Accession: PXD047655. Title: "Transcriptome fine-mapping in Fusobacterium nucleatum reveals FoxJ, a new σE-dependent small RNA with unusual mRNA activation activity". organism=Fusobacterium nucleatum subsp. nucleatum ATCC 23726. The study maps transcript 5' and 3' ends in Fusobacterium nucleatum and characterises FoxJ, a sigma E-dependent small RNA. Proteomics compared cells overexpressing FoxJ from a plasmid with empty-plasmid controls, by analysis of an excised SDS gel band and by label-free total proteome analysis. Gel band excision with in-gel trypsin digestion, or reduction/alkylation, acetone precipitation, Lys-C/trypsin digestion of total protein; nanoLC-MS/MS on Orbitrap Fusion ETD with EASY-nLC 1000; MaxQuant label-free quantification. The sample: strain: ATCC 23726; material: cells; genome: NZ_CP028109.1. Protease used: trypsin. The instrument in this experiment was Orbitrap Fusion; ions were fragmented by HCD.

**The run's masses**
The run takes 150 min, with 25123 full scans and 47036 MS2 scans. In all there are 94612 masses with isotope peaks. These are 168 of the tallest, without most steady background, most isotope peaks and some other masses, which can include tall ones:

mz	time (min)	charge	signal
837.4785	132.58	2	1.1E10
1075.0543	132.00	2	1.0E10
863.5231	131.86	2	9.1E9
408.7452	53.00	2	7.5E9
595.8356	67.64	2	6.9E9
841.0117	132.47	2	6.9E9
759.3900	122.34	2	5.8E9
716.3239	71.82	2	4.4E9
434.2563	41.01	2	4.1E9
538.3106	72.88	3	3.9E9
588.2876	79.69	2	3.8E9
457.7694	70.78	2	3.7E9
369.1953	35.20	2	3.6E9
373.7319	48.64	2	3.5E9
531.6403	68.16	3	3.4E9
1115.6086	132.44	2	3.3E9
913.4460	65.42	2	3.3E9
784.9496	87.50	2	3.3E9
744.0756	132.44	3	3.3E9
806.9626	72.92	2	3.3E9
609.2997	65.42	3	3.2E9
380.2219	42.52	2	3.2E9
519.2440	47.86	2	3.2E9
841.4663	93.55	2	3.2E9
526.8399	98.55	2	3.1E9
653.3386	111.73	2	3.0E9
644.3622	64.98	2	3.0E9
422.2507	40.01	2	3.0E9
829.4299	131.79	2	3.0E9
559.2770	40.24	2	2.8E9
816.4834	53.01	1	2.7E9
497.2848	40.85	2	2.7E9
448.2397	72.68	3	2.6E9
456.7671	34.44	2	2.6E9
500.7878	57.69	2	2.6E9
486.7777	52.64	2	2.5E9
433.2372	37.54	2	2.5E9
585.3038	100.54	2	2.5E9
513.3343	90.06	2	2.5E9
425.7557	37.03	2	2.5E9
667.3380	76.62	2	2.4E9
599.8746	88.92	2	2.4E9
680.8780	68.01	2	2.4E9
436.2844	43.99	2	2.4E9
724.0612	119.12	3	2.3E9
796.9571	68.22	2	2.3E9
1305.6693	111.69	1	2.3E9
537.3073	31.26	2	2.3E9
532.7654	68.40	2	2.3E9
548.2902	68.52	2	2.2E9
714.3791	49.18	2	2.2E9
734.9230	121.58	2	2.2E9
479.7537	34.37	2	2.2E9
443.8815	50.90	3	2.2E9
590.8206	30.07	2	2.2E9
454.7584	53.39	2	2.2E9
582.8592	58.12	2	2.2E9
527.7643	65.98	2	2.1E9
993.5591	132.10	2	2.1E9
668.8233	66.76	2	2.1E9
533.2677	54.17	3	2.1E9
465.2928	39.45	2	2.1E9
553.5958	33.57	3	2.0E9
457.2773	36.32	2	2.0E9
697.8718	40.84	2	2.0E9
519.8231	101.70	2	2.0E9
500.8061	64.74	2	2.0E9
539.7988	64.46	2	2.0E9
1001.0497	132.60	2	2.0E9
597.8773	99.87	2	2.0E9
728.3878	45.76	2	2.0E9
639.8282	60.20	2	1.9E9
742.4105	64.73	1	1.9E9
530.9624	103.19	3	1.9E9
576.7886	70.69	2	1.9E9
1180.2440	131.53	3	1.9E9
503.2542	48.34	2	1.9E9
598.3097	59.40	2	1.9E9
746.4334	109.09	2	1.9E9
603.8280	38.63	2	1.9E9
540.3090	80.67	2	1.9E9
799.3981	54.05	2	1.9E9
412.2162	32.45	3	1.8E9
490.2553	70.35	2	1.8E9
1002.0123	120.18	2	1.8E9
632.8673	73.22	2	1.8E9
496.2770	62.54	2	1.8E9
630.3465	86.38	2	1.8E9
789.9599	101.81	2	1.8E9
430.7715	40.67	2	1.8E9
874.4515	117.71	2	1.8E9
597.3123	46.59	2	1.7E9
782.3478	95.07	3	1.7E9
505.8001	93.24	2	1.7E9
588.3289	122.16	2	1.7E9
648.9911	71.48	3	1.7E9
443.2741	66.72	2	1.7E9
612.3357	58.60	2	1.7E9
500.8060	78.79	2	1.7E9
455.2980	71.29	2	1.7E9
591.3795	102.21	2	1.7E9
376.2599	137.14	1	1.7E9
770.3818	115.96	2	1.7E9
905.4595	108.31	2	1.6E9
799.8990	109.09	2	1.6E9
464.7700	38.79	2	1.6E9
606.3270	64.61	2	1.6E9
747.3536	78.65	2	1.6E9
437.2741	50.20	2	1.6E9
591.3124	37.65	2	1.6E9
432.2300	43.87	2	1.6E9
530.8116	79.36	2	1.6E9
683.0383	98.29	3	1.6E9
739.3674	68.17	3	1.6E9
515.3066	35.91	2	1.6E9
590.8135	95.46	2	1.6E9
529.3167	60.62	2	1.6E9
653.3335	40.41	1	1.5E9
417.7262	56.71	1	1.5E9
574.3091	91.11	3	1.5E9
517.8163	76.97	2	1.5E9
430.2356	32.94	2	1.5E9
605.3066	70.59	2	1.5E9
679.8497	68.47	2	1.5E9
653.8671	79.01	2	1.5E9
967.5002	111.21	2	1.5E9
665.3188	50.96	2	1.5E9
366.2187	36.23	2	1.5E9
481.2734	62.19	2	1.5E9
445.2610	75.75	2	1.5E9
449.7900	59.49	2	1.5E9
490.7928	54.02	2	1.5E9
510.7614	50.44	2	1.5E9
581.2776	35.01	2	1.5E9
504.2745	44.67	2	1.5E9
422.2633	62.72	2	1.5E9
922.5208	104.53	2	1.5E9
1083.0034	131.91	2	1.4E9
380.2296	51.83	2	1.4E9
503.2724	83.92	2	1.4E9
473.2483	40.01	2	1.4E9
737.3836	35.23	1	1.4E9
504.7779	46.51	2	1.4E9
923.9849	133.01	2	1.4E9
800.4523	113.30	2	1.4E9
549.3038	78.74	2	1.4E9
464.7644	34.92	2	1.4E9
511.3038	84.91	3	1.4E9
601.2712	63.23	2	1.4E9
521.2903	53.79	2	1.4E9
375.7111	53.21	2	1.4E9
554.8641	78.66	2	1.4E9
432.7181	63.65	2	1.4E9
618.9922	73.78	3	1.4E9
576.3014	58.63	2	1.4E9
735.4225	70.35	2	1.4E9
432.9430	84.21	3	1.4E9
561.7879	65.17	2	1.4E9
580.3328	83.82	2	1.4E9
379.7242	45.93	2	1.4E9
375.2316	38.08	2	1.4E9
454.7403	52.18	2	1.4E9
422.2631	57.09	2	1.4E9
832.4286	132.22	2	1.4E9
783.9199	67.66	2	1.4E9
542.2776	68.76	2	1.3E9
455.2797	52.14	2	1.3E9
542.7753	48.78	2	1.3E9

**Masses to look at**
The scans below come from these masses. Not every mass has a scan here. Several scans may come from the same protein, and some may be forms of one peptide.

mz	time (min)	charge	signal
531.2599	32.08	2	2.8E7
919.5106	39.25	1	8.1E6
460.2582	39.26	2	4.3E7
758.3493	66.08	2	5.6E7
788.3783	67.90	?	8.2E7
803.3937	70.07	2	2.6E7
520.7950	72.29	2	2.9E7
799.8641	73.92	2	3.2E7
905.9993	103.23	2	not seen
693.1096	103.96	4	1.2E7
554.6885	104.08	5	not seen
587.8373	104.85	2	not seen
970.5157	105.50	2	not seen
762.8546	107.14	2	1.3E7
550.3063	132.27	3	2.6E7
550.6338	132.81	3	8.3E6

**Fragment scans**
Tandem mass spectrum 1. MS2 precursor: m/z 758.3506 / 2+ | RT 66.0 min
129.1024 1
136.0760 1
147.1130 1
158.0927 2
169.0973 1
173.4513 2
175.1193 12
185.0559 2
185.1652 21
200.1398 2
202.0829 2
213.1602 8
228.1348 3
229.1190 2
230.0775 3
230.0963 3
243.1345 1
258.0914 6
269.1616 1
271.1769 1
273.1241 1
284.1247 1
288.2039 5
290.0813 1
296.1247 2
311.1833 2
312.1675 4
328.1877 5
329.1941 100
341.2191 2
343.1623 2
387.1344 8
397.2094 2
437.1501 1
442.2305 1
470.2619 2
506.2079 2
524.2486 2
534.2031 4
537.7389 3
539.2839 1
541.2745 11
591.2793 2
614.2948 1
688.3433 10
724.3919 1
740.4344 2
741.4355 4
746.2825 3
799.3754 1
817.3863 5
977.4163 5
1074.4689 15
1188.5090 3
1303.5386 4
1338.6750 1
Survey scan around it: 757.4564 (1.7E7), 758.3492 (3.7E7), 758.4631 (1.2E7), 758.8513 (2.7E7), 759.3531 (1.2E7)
Hits:
#1 VIDNPC[+57.0215]EFPDPGR (prob. 0.99)
Source protein: Elongation factor 4 (lepA, Q8RFD1)
Fragment matches: y1 at 175.1193 | y3 at 329.1941 | y5 at 541.2745 | y6 at 688.3433 | y7 at 817.3863 | y8 at 977.4163 | y9 at 1074.4689 | y9++ at 537.7389 | y10 at 1188.5090 | y11 at 1303.5386 | b2 at 213.1602 | b3 at 328.1877 | b4 at 442.2305 | b5 at 539.2839 | y1-NH3 at 158.0927 | y3-H2O at 311.1833 | y3-NH3 at 312.1675 | y5-NH3 at 524.2486 | y7-H2O at 799.3754 | a2 at 185.1652 | int(DN-CO) at 202.0829 | int(ID) at 229.1190 | int(DN) at 230.0775 | int(PC[+57.0215]-CO) at 230.0963 | int(PC[+57.0215]) at 258.0914 | int(C[+57.0215]E) at 290.0813 | int(IDN) at 343.1623 | int(PC[+57.0215]E) at 387.1344 | int(C[+57.0215]EF) at 437.1501 | int(PC[+57.0215]EF) at 534.2031 | int(PC[+57.0215]EFPD) at 746.2825

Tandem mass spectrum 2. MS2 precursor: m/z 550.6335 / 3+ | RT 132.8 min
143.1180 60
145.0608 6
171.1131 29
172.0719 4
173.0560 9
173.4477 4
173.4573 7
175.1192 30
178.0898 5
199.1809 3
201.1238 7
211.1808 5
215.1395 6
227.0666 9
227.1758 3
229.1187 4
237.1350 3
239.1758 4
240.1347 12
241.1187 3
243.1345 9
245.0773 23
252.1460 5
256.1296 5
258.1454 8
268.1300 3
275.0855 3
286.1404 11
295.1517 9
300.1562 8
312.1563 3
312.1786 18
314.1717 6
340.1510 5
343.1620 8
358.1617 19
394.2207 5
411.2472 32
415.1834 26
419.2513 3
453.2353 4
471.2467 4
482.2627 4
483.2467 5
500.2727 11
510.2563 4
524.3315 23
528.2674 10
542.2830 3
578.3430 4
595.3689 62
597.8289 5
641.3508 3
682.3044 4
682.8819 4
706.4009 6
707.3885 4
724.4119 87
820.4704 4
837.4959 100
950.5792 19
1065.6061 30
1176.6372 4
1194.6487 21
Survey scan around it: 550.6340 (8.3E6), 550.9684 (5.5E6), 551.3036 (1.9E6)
Hits:
#1 N[+0.9840]GIGIEDILEAIVHR (prob. 0.98)
Source protein: Elongation factor 4 (lepA, Q8RFD1)
Fragment matches: y1 at 175.1192 | y2 at 312.1786 | y3 at 411.2472 | y4 at 524.3315 | y5 at 595.3689 | y6 at 724.4119 | y7 at 837.4959 | y7++ at 419.2513 | y8 at 950.5792 | y9 at 1065.6061 | y10 at 1194.6487 | y10++ at 597.8289 | y12++ at 682.8819 | b2 at 173.0560 | b3 at 286.1404 | b4 at 343.1620 | y2-NH3 at 295.1517 | y3-NH3 at 394.2207 | y5-NH3 at 578.3430 | y6-H2O at 706.4009 | y6-NH3 at 707.3885 | y7-NH3 at 820.4704 | y10-H2O at 1176.6372 | b3-H2O at 268.1300 | b7-H2O at 682.3044 | a2 at 145.0608 | a3 at 258.1454 | int(GI-CO) at 143.1180 | int(GI) at 171.1131 | int(IL-CO) at 199.1809 | int(DI-CO) at 201.1238 | int(IE-CO) at 215.1395 | int(ED-H2O) at 227.0666 | int(IL) at 227.1758 | int(DI) at 229.1187 | int(VH) at 237.1350 | int(IE) at 243.1345 | int(ED) at 245.0773 | int(GIE) at 300.1562 | int(LEA) at 314.1717 | int(IED-H2O) at 340.1510 | int(IED) at 358.1617 | int(GIED) at 415.1834 | int(IEDI) at 471.2467

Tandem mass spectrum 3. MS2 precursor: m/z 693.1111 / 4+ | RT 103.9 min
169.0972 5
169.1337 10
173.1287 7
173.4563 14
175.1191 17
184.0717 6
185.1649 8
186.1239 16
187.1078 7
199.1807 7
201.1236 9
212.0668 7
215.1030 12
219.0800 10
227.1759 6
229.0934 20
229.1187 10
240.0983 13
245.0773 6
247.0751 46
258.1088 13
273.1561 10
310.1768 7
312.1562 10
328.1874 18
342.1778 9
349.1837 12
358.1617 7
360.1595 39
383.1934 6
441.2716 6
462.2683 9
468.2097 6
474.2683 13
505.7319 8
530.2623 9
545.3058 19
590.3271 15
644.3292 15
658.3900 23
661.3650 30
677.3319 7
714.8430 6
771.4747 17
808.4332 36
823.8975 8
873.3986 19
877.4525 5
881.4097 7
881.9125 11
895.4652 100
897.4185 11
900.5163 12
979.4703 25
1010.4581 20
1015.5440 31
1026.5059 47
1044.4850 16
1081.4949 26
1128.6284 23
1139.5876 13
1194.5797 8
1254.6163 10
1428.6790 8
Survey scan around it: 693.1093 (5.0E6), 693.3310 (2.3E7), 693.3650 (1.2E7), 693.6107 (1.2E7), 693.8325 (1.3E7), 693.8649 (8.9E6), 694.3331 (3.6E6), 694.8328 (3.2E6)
Hits:
#1 VDILVSGKPVDAFSFIAHNDNAFHR (prob. 0.99)
Source protein: Elongation factor 4 (lepA, Q8RFD1)
Fragment matches: y1 at 175.1191 | y5 at 644.3292 | y7 at 873.3986 | y8 at 1010.4581 | y8++ at 505.7319 | y9 at 1081.4949 | y10 at 1194.5797 | y12 at 1428.6790 | y12++ at 714.8430 | y14++ at 823.8975 | y15++ at 881.4097 | y17++ at 979.4703 | b2 at 215.1030 | b3 at 328.1874 | b4 at 441.2716 | b3-H2O at 310.1768 | a2 at 187.1078 | int(SGK) at 273.1561 | int(PVD) at 312.1562 | int(PVDA) at 383.1934 | int(PVDAF) at 530.2623 | y15++ 13C at 881.9125

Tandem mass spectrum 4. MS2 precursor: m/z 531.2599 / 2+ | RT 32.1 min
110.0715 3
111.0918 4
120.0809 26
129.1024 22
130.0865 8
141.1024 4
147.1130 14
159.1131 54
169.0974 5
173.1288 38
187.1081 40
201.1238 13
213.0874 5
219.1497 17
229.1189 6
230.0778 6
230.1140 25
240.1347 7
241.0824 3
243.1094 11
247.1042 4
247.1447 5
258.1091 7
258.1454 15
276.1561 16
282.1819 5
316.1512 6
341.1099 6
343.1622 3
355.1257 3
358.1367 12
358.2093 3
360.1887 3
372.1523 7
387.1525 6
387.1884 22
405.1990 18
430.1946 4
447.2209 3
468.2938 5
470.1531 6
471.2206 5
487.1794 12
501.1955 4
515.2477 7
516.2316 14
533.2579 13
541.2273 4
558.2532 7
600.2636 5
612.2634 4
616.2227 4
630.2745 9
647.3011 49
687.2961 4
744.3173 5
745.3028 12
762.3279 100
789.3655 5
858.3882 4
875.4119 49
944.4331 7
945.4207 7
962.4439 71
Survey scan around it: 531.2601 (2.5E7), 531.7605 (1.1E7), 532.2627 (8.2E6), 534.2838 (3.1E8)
Hits:
#1 VSIDNQEEK (prob. 0.99)
Source protein: Elongation factor 4 (lepA, Q8RFD1)
Fragment matches: y1 at 147.1130 | y2 at 276.1561 | y3 at 405.1990 | y4 at 533.2579 | y5 at 647.3011 | y6 at 762.3279 | y7 at 875.4119 | y8 at 962.4439 | b2 at 187.1081 | y1-H2O at 129.1024 | y1-NH3 at 130.0865 | y2-H2O at 258.1454 | y3-H2O at 387.1884 | y4-H2O at 515.2477 | y4-NH3 at 516.2316 | y5-NH3 at 630.2745 | y6-H2O at 744.3173 | y6-NH3 at 745.3028 | y7-NH3 at 858.3882 | y8-H2O at 944.4331 | y8-NH3 at 945.4207 | b2-H2O at 169.0974 | b3-H2O at 282.1819 | a2 at 159.1131 | int(SI-CO) at 173.1288 | int(SI) at 201.1238 | int(ID) at 229.1189 | int(DN) at 230.0778 | int(QE-CO) at 230.1140 | int(NQ) at 243.1094 | int(QE) at 258.1091 | int(SID) at 316.1512 | int(IDN) at 343.1622 | int(DNQ) at 358.1367 | int(NQE) at 372.1523 | int(QEE) at 387.1525 | int(SIDN) at 430.1946 | int(IDNQ) at 471.2206 | int(DNQE) at 487.1794 | int(NQEE) at 501.1955

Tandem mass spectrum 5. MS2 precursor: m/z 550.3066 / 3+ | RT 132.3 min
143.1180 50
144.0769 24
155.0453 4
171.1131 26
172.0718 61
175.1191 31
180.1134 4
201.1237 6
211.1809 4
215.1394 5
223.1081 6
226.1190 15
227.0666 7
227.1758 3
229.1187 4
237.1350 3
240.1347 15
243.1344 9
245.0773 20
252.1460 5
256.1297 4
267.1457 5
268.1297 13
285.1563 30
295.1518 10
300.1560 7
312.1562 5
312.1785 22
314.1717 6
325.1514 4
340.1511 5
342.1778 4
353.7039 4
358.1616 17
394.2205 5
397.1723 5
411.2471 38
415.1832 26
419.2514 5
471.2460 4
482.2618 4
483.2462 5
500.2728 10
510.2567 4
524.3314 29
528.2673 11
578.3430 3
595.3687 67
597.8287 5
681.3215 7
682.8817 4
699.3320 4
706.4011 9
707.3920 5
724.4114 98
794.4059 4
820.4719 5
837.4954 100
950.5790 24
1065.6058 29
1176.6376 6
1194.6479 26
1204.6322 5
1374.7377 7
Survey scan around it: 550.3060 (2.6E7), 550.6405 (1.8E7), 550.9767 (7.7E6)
Compared with scan 2, this peptide measures about 0.98 Da lighter. The peaks in common include that scan's y6, y7, y7++, y8, y9, y10, y10++ and y12++. Moved by the same mass: scan 2's b2 to 172.0718, b3 to 285.1563, b4 to 342.1778.
Hits:
#1 NGIGIEDILEAIVHR (prob. 0.99)
Source protein: Elongation factor 4 (lepA, Q8RFD1)
Fragment matches: y1 at 175.1191 | y2 at 312.1785 | y3 at 411.2471 | y4 at 524.3314 | y5 at 595.3687 | y6 at 724.4114 | y7 at 837.4954 | y7++ at 419.2514 | y8 at 950.5790 | y9 at 1065.6058 | y10 at 1194.6479 | y10++ at 597.8287 | y12++ at 682.8817 | b2 at 172.0718 | b3 at 285.1563 | b4 at 342.1778 | b7 at 699.3320 | y2-NH3 at 295.1518 | y3-NH3 at 394.2205 | y5-NH3 at 578.3430 | y6-H2O at 706.4011 | y6-H2O++ at 353.7039 | y7-NH3 at 820.4719 | y10-H2O at 1176.6376 | b2-NH3 at 155.0453 | b3-H2O at 267.1457 | b3-NH3 at 268.1297 | b4-NH3 at 325.1514 | b7-H2O at 681.3215 | b8-H2O at 794.4059 | a2 at 144.0769 | int(GI-CO) at 143.1180 | int(GI) at 171.1131 | int(DI-CO) at 201.1237 | int(IE-CO) at 215.1394 | int(ED-H2O) at 227.0666 | int(IL) at 227.1758 | int(DI) at 229.1187 | int(VH) at 237.1350 | int(IE) at 243.1344 | int(ED) at 245.0773 | int(GIE) at 300.1560 | int(LEA) at 314.1717 | int(IED-H2O) at 340.1511 | int(IED) at 358.1616 | int(GIED) at 415.1832 | int(IEDI) at 471.2460

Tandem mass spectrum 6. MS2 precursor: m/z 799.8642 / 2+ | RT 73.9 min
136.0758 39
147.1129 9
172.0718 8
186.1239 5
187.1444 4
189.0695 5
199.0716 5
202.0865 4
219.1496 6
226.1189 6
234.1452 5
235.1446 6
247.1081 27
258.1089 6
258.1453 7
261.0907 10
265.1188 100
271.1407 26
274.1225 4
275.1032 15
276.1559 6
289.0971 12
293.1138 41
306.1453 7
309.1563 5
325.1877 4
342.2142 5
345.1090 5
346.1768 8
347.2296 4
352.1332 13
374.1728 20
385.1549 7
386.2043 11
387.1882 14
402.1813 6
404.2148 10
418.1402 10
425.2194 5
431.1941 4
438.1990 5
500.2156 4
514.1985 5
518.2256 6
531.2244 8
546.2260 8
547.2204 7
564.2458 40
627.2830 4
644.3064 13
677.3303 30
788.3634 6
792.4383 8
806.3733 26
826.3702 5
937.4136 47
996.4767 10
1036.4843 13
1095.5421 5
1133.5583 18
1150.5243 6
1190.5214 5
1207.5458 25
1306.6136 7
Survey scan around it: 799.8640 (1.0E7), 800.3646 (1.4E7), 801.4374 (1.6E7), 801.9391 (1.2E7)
Hits:
#1 EYVGNVMELC[+57.0215]QEK (prob. 0.99)
Source protein: Elongation factor 4 (lepA, Q8RFD1)
Fragment matches: y1 at 147.1129 | y2 at 276.1559 | y3 at 404.2148 | y4 at 564.2458 | y5 at 677.3303 | y6 at 806.3733 | y7 at 937.4136 | y8 at 1036.4843 | y9 at 1150.5243 | y10 at 1207.5458 | y11 at 1306.6136 | b2 at 293.1138 | y2-H2O at 258.1453 | y3-H2O at 386.2043 | y3-NH3 at 387.1882 | y4-NH3 at 547.2204 | y6-H2O at 788.3634 | y10-NH3 at 1190.5214 | b2-H2O at 275.1032 | b3-H2O at 374.1728 | b4-H2O at 431.1941 | b5-NH3 at 546.2260 | b6-H2O at 644.3064 | a2 at 265.1188 | int(GN) at 172.0718 | int(QE) at 258.1089 | int(ME) at 261.0907 | int(VGN) at 271.1407 | int(LC[+57.0215]) at 274.1225 | int(C[+57.0215]Q) at 289.0971 | int(LC[+57.0215]Q) at 402.1813 | int(C[+57.0215]QE) at 418.1402 | int(ELC[+57.0215]Q) at 531.2244 | immonium Y at 136.0758

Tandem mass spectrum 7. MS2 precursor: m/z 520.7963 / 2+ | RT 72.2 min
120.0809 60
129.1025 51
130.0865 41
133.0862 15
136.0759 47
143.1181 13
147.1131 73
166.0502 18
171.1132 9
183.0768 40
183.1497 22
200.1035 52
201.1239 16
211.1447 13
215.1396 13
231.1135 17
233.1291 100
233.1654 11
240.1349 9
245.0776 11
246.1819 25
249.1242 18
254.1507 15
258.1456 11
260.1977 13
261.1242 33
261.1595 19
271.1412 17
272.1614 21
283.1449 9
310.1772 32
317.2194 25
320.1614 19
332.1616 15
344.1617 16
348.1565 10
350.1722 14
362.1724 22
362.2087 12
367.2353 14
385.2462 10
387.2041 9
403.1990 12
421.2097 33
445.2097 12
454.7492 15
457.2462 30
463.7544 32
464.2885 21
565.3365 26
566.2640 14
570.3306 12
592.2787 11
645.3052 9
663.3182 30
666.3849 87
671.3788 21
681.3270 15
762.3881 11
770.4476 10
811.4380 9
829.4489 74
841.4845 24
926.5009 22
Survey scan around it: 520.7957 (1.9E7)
Hits:
#1 AQAVTLFYK (prob. 0.90)
Source protein: Elongation factor 4 (lepA, Q8RFD1)
Fragment matches: y1 at 147.1131 | y2 at 310.1772 | y3 at 457.2462 | y4 at 570.3306 | y5 at 671.3788 | y6 at 770.4476 | y7 at 841.4845 | b2 at 200.1035 | b3 at 271.1412 | y1-H2O at 129.1025 | y1-NH3 at 130.0865 | b2-NH3 at 183.0768 | int(AVT-H2O) at 254.1507 | int(AVT) at 272.1614 | int(TLF) at 362.2087 | int(AVTL) at 385.2462 | immonium F at 120.0809 | immonium Y at 136.0759
Probably mixed in: IPYTTFAVK, 2+, precursor 520.30. Ions: b2 at 211.1447 | y2 at 246.1819 | y3 at 317.2194 | y4 at 464.2885 | y5 at 565.3365 | y6 at 666.3849 | y7 at 829.4489 | y8 at 926.5009

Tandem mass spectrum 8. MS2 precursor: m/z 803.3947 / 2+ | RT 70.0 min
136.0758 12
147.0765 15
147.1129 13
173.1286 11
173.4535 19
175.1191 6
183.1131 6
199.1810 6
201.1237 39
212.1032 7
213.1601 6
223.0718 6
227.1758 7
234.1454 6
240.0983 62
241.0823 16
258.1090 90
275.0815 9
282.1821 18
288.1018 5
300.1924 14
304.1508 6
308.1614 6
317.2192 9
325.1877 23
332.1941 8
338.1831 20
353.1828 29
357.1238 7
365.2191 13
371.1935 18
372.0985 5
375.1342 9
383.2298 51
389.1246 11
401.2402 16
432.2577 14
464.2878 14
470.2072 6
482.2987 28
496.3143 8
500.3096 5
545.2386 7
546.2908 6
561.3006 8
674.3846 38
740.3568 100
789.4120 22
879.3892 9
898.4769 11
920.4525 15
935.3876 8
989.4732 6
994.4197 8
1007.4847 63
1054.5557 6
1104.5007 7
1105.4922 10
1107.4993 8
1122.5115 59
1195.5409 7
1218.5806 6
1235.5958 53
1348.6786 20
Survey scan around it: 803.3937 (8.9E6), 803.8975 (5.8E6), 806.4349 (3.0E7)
Hits:
#1 EQILDSMDLEREK (prob. 0.99)
Source protein: Elongation factor 4 (lepA, Q8RFD1)
Fragment matches: y1 at 147.1129 | y3 at 432.2577 | y4 at 561.3006 | y5 at 674.3846 | y6 at 789.4120 | y7 at 920.4525 | y8 at 1007.4847 | y9 at 1122.5115 | y10 at 1235.5958 | y11 at 1348.6786 | b2 at 258.1090 | b3 at 371.1935 | y8-H2O at 989.4732 | y9-H2O at 1104.5007 | y9-NH3 at 1105.4922 | y10-NH3 at 1218.5806 | b2-H2O at 240.0983 | b2-NH3 at 241.0823 | b3-H2O at 353.1828 | int(IL-CO) at 199.1810 | int(IL) at 227.1758

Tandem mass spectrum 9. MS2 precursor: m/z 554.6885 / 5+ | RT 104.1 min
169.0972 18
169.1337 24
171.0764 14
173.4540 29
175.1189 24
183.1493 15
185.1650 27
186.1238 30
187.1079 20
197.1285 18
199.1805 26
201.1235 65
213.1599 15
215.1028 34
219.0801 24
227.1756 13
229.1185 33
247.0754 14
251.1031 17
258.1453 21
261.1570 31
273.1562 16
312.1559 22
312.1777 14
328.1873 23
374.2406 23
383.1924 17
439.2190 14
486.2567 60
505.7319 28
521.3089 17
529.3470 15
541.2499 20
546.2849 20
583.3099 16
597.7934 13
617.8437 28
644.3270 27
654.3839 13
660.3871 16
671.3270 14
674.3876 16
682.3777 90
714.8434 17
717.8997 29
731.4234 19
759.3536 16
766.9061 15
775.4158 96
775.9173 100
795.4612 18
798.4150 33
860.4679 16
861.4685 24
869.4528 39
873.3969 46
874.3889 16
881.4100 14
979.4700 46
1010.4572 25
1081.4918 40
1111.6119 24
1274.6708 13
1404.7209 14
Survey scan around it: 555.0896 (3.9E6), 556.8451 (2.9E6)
The same neutral mass as scan 3, at another charge and at about the same time. Shared peaks include scan 3's y5, y7, y8, y8++, y9, y12++, y15++ and y17++.
Hits:
#1 VDILVSGKPVDAFSFIAHNDNAFHR (prob. 0.99)
Source protein: Elongation factor 4 (lepA, Q8RFD1)
Fragment matches: y1 at 175.1189 | y2 at 312.1777 | y5 at 644.3270 | y6 at 759.3536 | y7 at 873.3969 | y8 at 1010.4572 | y8++ at 505.7319 | y9 at 1081.4918 | y9++ at 541.2499 | y10++ at 597.7934 | y11++ at 671.3270 | y12++ at 714.8434 | y15++ at 881.4100 | y17++ at 979.4700 | b2 at 215.1028 | b3 at 328.1873 | b8-NH3 at 795.4612 | a2 at 187.1079 | int(SGK) at 273.1562 | int(PVD) at 312.1559 | int(PVDA) at 383.1924
Probably mixed in: KEDIPVLANYFLNK, 3+, precursor 555.31. Ions: b2 at 258.1453 | y2 at 261.1570 | y3 at 374.2406 | b4 at 486.2567 | y4 at 521.3089 | b5 at 583.3099 | b6 at 682.3777 | y6 at 798.4150 | y7 at 869.4528

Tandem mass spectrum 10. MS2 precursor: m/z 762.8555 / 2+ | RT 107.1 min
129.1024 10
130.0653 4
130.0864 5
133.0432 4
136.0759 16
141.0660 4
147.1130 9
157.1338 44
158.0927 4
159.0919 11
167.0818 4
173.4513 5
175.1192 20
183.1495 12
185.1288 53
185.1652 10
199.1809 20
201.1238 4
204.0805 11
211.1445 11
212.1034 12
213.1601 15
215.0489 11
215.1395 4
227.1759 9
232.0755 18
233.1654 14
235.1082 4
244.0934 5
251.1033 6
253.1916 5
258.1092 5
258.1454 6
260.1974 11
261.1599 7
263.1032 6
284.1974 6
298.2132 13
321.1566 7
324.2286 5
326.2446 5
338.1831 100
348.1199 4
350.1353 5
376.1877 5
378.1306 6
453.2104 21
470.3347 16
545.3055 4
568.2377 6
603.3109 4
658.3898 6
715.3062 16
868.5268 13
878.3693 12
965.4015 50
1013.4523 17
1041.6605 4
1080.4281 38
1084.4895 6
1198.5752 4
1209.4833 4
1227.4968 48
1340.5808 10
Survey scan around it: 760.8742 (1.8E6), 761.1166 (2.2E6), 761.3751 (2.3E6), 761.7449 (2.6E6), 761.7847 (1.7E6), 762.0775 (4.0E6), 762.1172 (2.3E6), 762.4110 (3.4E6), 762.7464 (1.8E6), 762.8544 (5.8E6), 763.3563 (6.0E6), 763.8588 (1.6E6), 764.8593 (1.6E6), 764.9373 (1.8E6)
Hits:
#1 ALIFDSYFDDYR (prob. 0.99)
Source protein: Elongation factor 4 (lepA, Q8RFD1)
Fragment matches: y1 at 175.1192 | y2 at 338.1831 | y3 at 453.2104 | y4 at 568.2377 | y5 at 715.3062 | y6 at 878.3693 | y7 at 965.4015 | y8 at 1080.4281 | y9 at 1227.4968 | y10 at 1340.5808 | b2 at 185.1288 | b3 at 298.2132 | y1-NH3 at 158.0927 | y2-NH3 at 321.1566 | y9-H2O at 1209.4833 | a2 at 157.1338 | int(LI-CO) at 199.1809 | int(LI) at 227.1759 | int(IF-CO) at 233.1654 | int(FD-CO) at 235.1082 | int(SY) at 251.1033 | int(IF) at 261.1599 | int(FD) at 263.1032 | int(FDS) at 350.1353 | int(IFD) at 376.1877 | int(FDD) at 378.1306 | immonium Y at 136.0759

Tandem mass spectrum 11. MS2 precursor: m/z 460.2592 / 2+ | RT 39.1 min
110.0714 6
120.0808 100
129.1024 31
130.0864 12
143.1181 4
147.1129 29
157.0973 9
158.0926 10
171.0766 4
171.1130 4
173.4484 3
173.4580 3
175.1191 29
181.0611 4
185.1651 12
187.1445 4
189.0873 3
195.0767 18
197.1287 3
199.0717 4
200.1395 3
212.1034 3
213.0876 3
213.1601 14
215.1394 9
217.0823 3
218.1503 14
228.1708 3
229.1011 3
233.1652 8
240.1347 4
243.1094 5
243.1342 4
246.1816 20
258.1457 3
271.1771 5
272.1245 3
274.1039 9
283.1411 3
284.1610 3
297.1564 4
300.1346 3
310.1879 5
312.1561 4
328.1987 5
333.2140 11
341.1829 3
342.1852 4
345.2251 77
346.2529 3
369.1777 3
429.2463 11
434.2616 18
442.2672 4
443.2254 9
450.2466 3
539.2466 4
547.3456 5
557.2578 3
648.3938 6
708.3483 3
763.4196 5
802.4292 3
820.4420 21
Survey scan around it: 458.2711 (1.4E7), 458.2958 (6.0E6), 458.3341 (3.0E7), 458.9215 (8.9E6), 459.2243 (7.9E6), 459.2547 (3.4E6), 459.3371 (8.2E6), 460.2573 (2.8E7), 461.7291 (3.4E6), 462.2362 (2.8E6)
Hits:
#1 VGDTITSVK (prob. 0.99)
Source protein: Elongation factor 4 (lepA, Q8RFD1)
Fragment matches: y1 at 147.1129 | y2 at 246.1816 | y3 at 333.2140 | y4 at 434.2616 | y5 at 547.3456 | y6 at 648.3938 | y7 at 763.4196 | y8 at 820.4420 | b2 at 157.0973 | b3 at 272.1245 | y1-NH3 at 130.0864 | y2-H2O at 228.1708 | y8-H2O at 802.4292 | a2 at 129.1024 | int(GDT) at 274.1039

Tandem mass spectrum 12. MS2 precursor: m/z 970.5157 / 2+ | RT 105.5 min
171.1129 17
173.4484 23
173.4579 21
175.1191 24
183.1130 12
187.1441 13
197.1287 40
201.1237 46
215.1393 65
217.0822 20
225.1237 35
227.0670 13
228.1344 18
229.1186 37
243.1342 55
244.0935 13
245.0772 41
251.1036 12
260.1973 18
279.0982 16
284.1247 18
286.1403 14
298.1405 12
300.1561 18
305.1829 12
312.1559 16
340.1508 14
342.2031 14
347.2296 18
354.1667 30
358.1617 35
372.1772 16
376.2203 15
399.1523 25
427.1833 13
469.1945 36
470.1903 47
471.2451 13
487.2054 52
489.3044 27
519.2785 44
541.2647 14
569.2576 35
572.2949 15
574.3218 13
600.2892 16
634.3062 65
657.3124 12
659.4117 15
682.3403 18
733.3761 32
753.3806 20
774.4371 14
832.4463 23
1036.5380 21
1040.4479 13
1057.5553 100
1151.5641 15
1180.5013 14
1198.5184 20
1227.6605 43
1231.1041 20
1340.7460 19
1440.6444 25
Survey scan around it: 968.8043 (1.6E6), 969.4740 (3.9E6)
Hits:
#1 EIEDIIGLPADDAVLASAK (prob. 0.50)
#2 EIEDIIGIPADDAVLASAK (prob. 0.50)
Source protein: Elongation factor 4 (lepA, Q8RFD1)
Fragment matches, assuming the first: y3 at 305.1829 | y4 at 376.2203 | y5 at 489.3044 | y7 at 659.4117 | y8 at 774.4371 | y11 at 1057.5553 | y13 at 1227.6605 | y14 at 1340.7460 | b2 at 243.1342 | b3 at 372.1772 | b4 at 487.2054 | b5 at 600.2892 | y2-NH3 at 201.1237 | b2-H2O at 225.1237 | b3-H2O at 354.1667 | b4-H2O at 469.1945 | a2 at 215.1393 | a5 at 572.2949 | int(PAD) at 284.1247 | int(DAV) at 286.1403 | int(IED-H2O) at 340.1508 | int(DII) at 342.2031 | int(IED) at 358.1617 | int(PADD) at 399.1523 | int(PADDA) at 470.1903 | int(PADDAV) at 569.2576
Probably mixed in: ELEVESVDGYELGQEIK, 2+, precursor 968.97. Ions: y2 at 260.1973 | b4 at 471.2451 | y5 at 574.3218 | y9 at 1036.5380 | y10 at 1151.5641

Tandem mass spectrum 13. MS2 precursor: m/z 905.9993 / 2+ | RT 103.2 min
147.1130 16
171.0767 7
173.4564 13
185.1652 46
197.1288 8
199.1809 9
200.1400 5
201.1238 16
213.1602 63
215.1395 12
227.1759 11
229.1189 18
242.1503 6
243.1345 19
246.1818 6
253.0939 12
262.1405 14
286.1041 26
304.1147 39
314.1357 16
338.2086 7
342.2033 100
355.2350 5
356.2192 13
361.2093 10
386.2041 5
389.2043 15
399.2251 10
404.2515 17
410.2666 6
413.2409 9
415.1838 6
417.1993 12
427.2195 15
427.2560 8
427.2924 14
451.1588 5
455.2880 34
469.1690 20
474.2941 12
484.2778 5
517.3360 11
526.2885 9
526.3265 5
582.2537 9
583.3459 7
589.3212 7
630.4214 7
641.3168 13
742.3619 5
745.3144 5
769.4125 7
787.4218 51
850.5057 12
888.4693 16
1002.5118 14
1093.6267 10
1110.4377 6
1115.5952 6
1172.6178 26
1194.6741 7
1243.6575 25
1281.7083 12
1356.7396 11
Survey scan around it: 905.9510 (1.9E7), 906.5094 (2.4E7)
Hits:
#1 STDILSTGSVGYIITGVK (prob. 0.85)
Source protein: Elongation factor 4 (lepA, Q8RFD1)
Fragment matches: y1 at 147.1130 | y2 at 246.1818 | y4 at 404.2515 | y5 at 517.3360 | y6 at 630.4214 | y8 at 850.5057 | y11 at 1093.6267 | y12 at 1194.6741 | y13 at 1281.7083 | b3 at 304.1147 | b4 at 417.1993 | b2-H2O at 171.0767 | b3-H2O at 286.1041 | a4 at 389.2043

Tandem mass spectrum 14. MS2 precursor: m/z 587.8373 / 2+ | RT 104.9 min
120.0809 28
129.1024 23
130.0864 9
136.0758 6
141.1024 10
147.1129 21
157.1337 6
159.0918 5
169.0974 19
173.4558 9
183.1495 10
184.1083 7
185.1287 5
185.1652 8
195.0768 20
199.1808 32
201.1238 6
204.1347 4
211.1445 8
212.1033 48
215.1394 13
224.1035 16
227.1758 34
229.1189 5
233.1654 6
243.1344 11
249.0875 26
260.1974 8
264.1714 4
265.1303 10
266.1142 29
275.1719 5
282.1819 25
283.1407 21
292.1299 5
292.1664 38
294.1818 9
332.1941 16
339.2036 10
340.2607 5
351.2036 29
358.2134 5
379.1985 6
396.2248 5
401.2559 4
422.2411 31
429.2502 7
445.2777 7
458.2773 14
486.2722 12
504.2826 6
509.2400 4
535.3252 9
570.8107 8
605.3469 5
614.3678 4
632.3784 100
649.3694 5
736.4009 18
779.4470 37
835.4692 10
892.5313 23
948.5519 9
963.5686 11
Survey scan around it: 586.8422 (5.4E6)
Hits:
#1 NPALFPLAGFK (prob. 0.99)
Source protein: Elongation factor 4 (lepA, Q8RFD1)
Fragment matches: y1 at 147.1129 | y2 at 294.1818 | y3 at 351.2036 | y4 at 422.2411 | y5 at 535.3252 | y6 at 632.3784 | y7 at 779.4470 | y8 at 892.5313 | y9 at 963.5686 | b2 at 212.1033 | b3 at 283.1407 | b4 at 396.2248 | y1-H2O at 129.1024 | y1-NH3 at 130.0864 | b2-NH3 at 195.0768 | b3-H2O at 265.1303 | b3-NH3 at 266.1142 | b4-NH3 at 379.1985 | b7-NH3 at 736.4009 | a2 at 184.1083 | int(PA-CO) at 141.1024 | int(AL-CO) at 157.1337 | int(PA) at 169.0974 | int(PL-CO) at 183.1495 | int(AL) at 185.1287 | int(PL) at 211.1445 | int(PAL) at 282.1819 | int(PLAG) at 339.2036 | int(LFP) at 358.2134 | int(PALF) at 429.2502 | int(PLAGF) at 486.2722 | immonium F at 120.0809

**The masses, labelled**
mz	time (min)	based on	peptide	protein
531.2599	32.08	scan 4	VSIDNQEEK	lepA
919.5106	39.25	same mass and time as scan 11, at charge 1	VGDTITSVK	lepA
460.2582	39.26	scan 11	VGDTITSVK	lepA
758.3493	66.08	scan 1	VIDNPC[+57.0215]EFPDPGR	lepA
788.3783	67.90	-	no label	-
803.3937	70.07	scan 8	EQILDSMDLEREK	lepA
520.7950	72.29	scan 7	AQAVTLFYK	lepA
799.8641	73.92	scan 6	EYVGNVMELC[+57.0215]QEK	lepA
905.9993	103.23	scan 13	STDILSTGSVGYIITGVK	lepA
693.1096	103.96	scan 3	VDILVSGKPVDAFSFIAHNDNAFHR	lepA
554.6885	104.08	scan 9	VDILVSGKPVDAFSFIAHNDNAFHR	lepA
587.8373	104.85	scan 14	NPALFPLAGFK	lepA
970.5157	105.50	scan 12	EIEDIIGLPADDAVLASAK (I or L uncertain)	lepA
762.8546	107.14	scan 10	ALIFDSYFDDYR	lepA
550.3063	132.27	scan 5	NGIGIEDILEAIVHR	lepA
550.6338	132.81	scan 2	N[+0.9840]GIGIEDILEAIVHR	lepA

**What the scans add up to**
- Scans 1, 2, 3, 4, 5, 6, 7, 8, 9, 10, 11, 12, 13 and 14: 12 peptides of Elongation factor 4 (lepA, Q8RFD1). These scans cover residues 44-56, 62-70, 152-185, 199-210, 252-269, 276-295, 380-401, 420-432 and 491-515 of its 604 residues.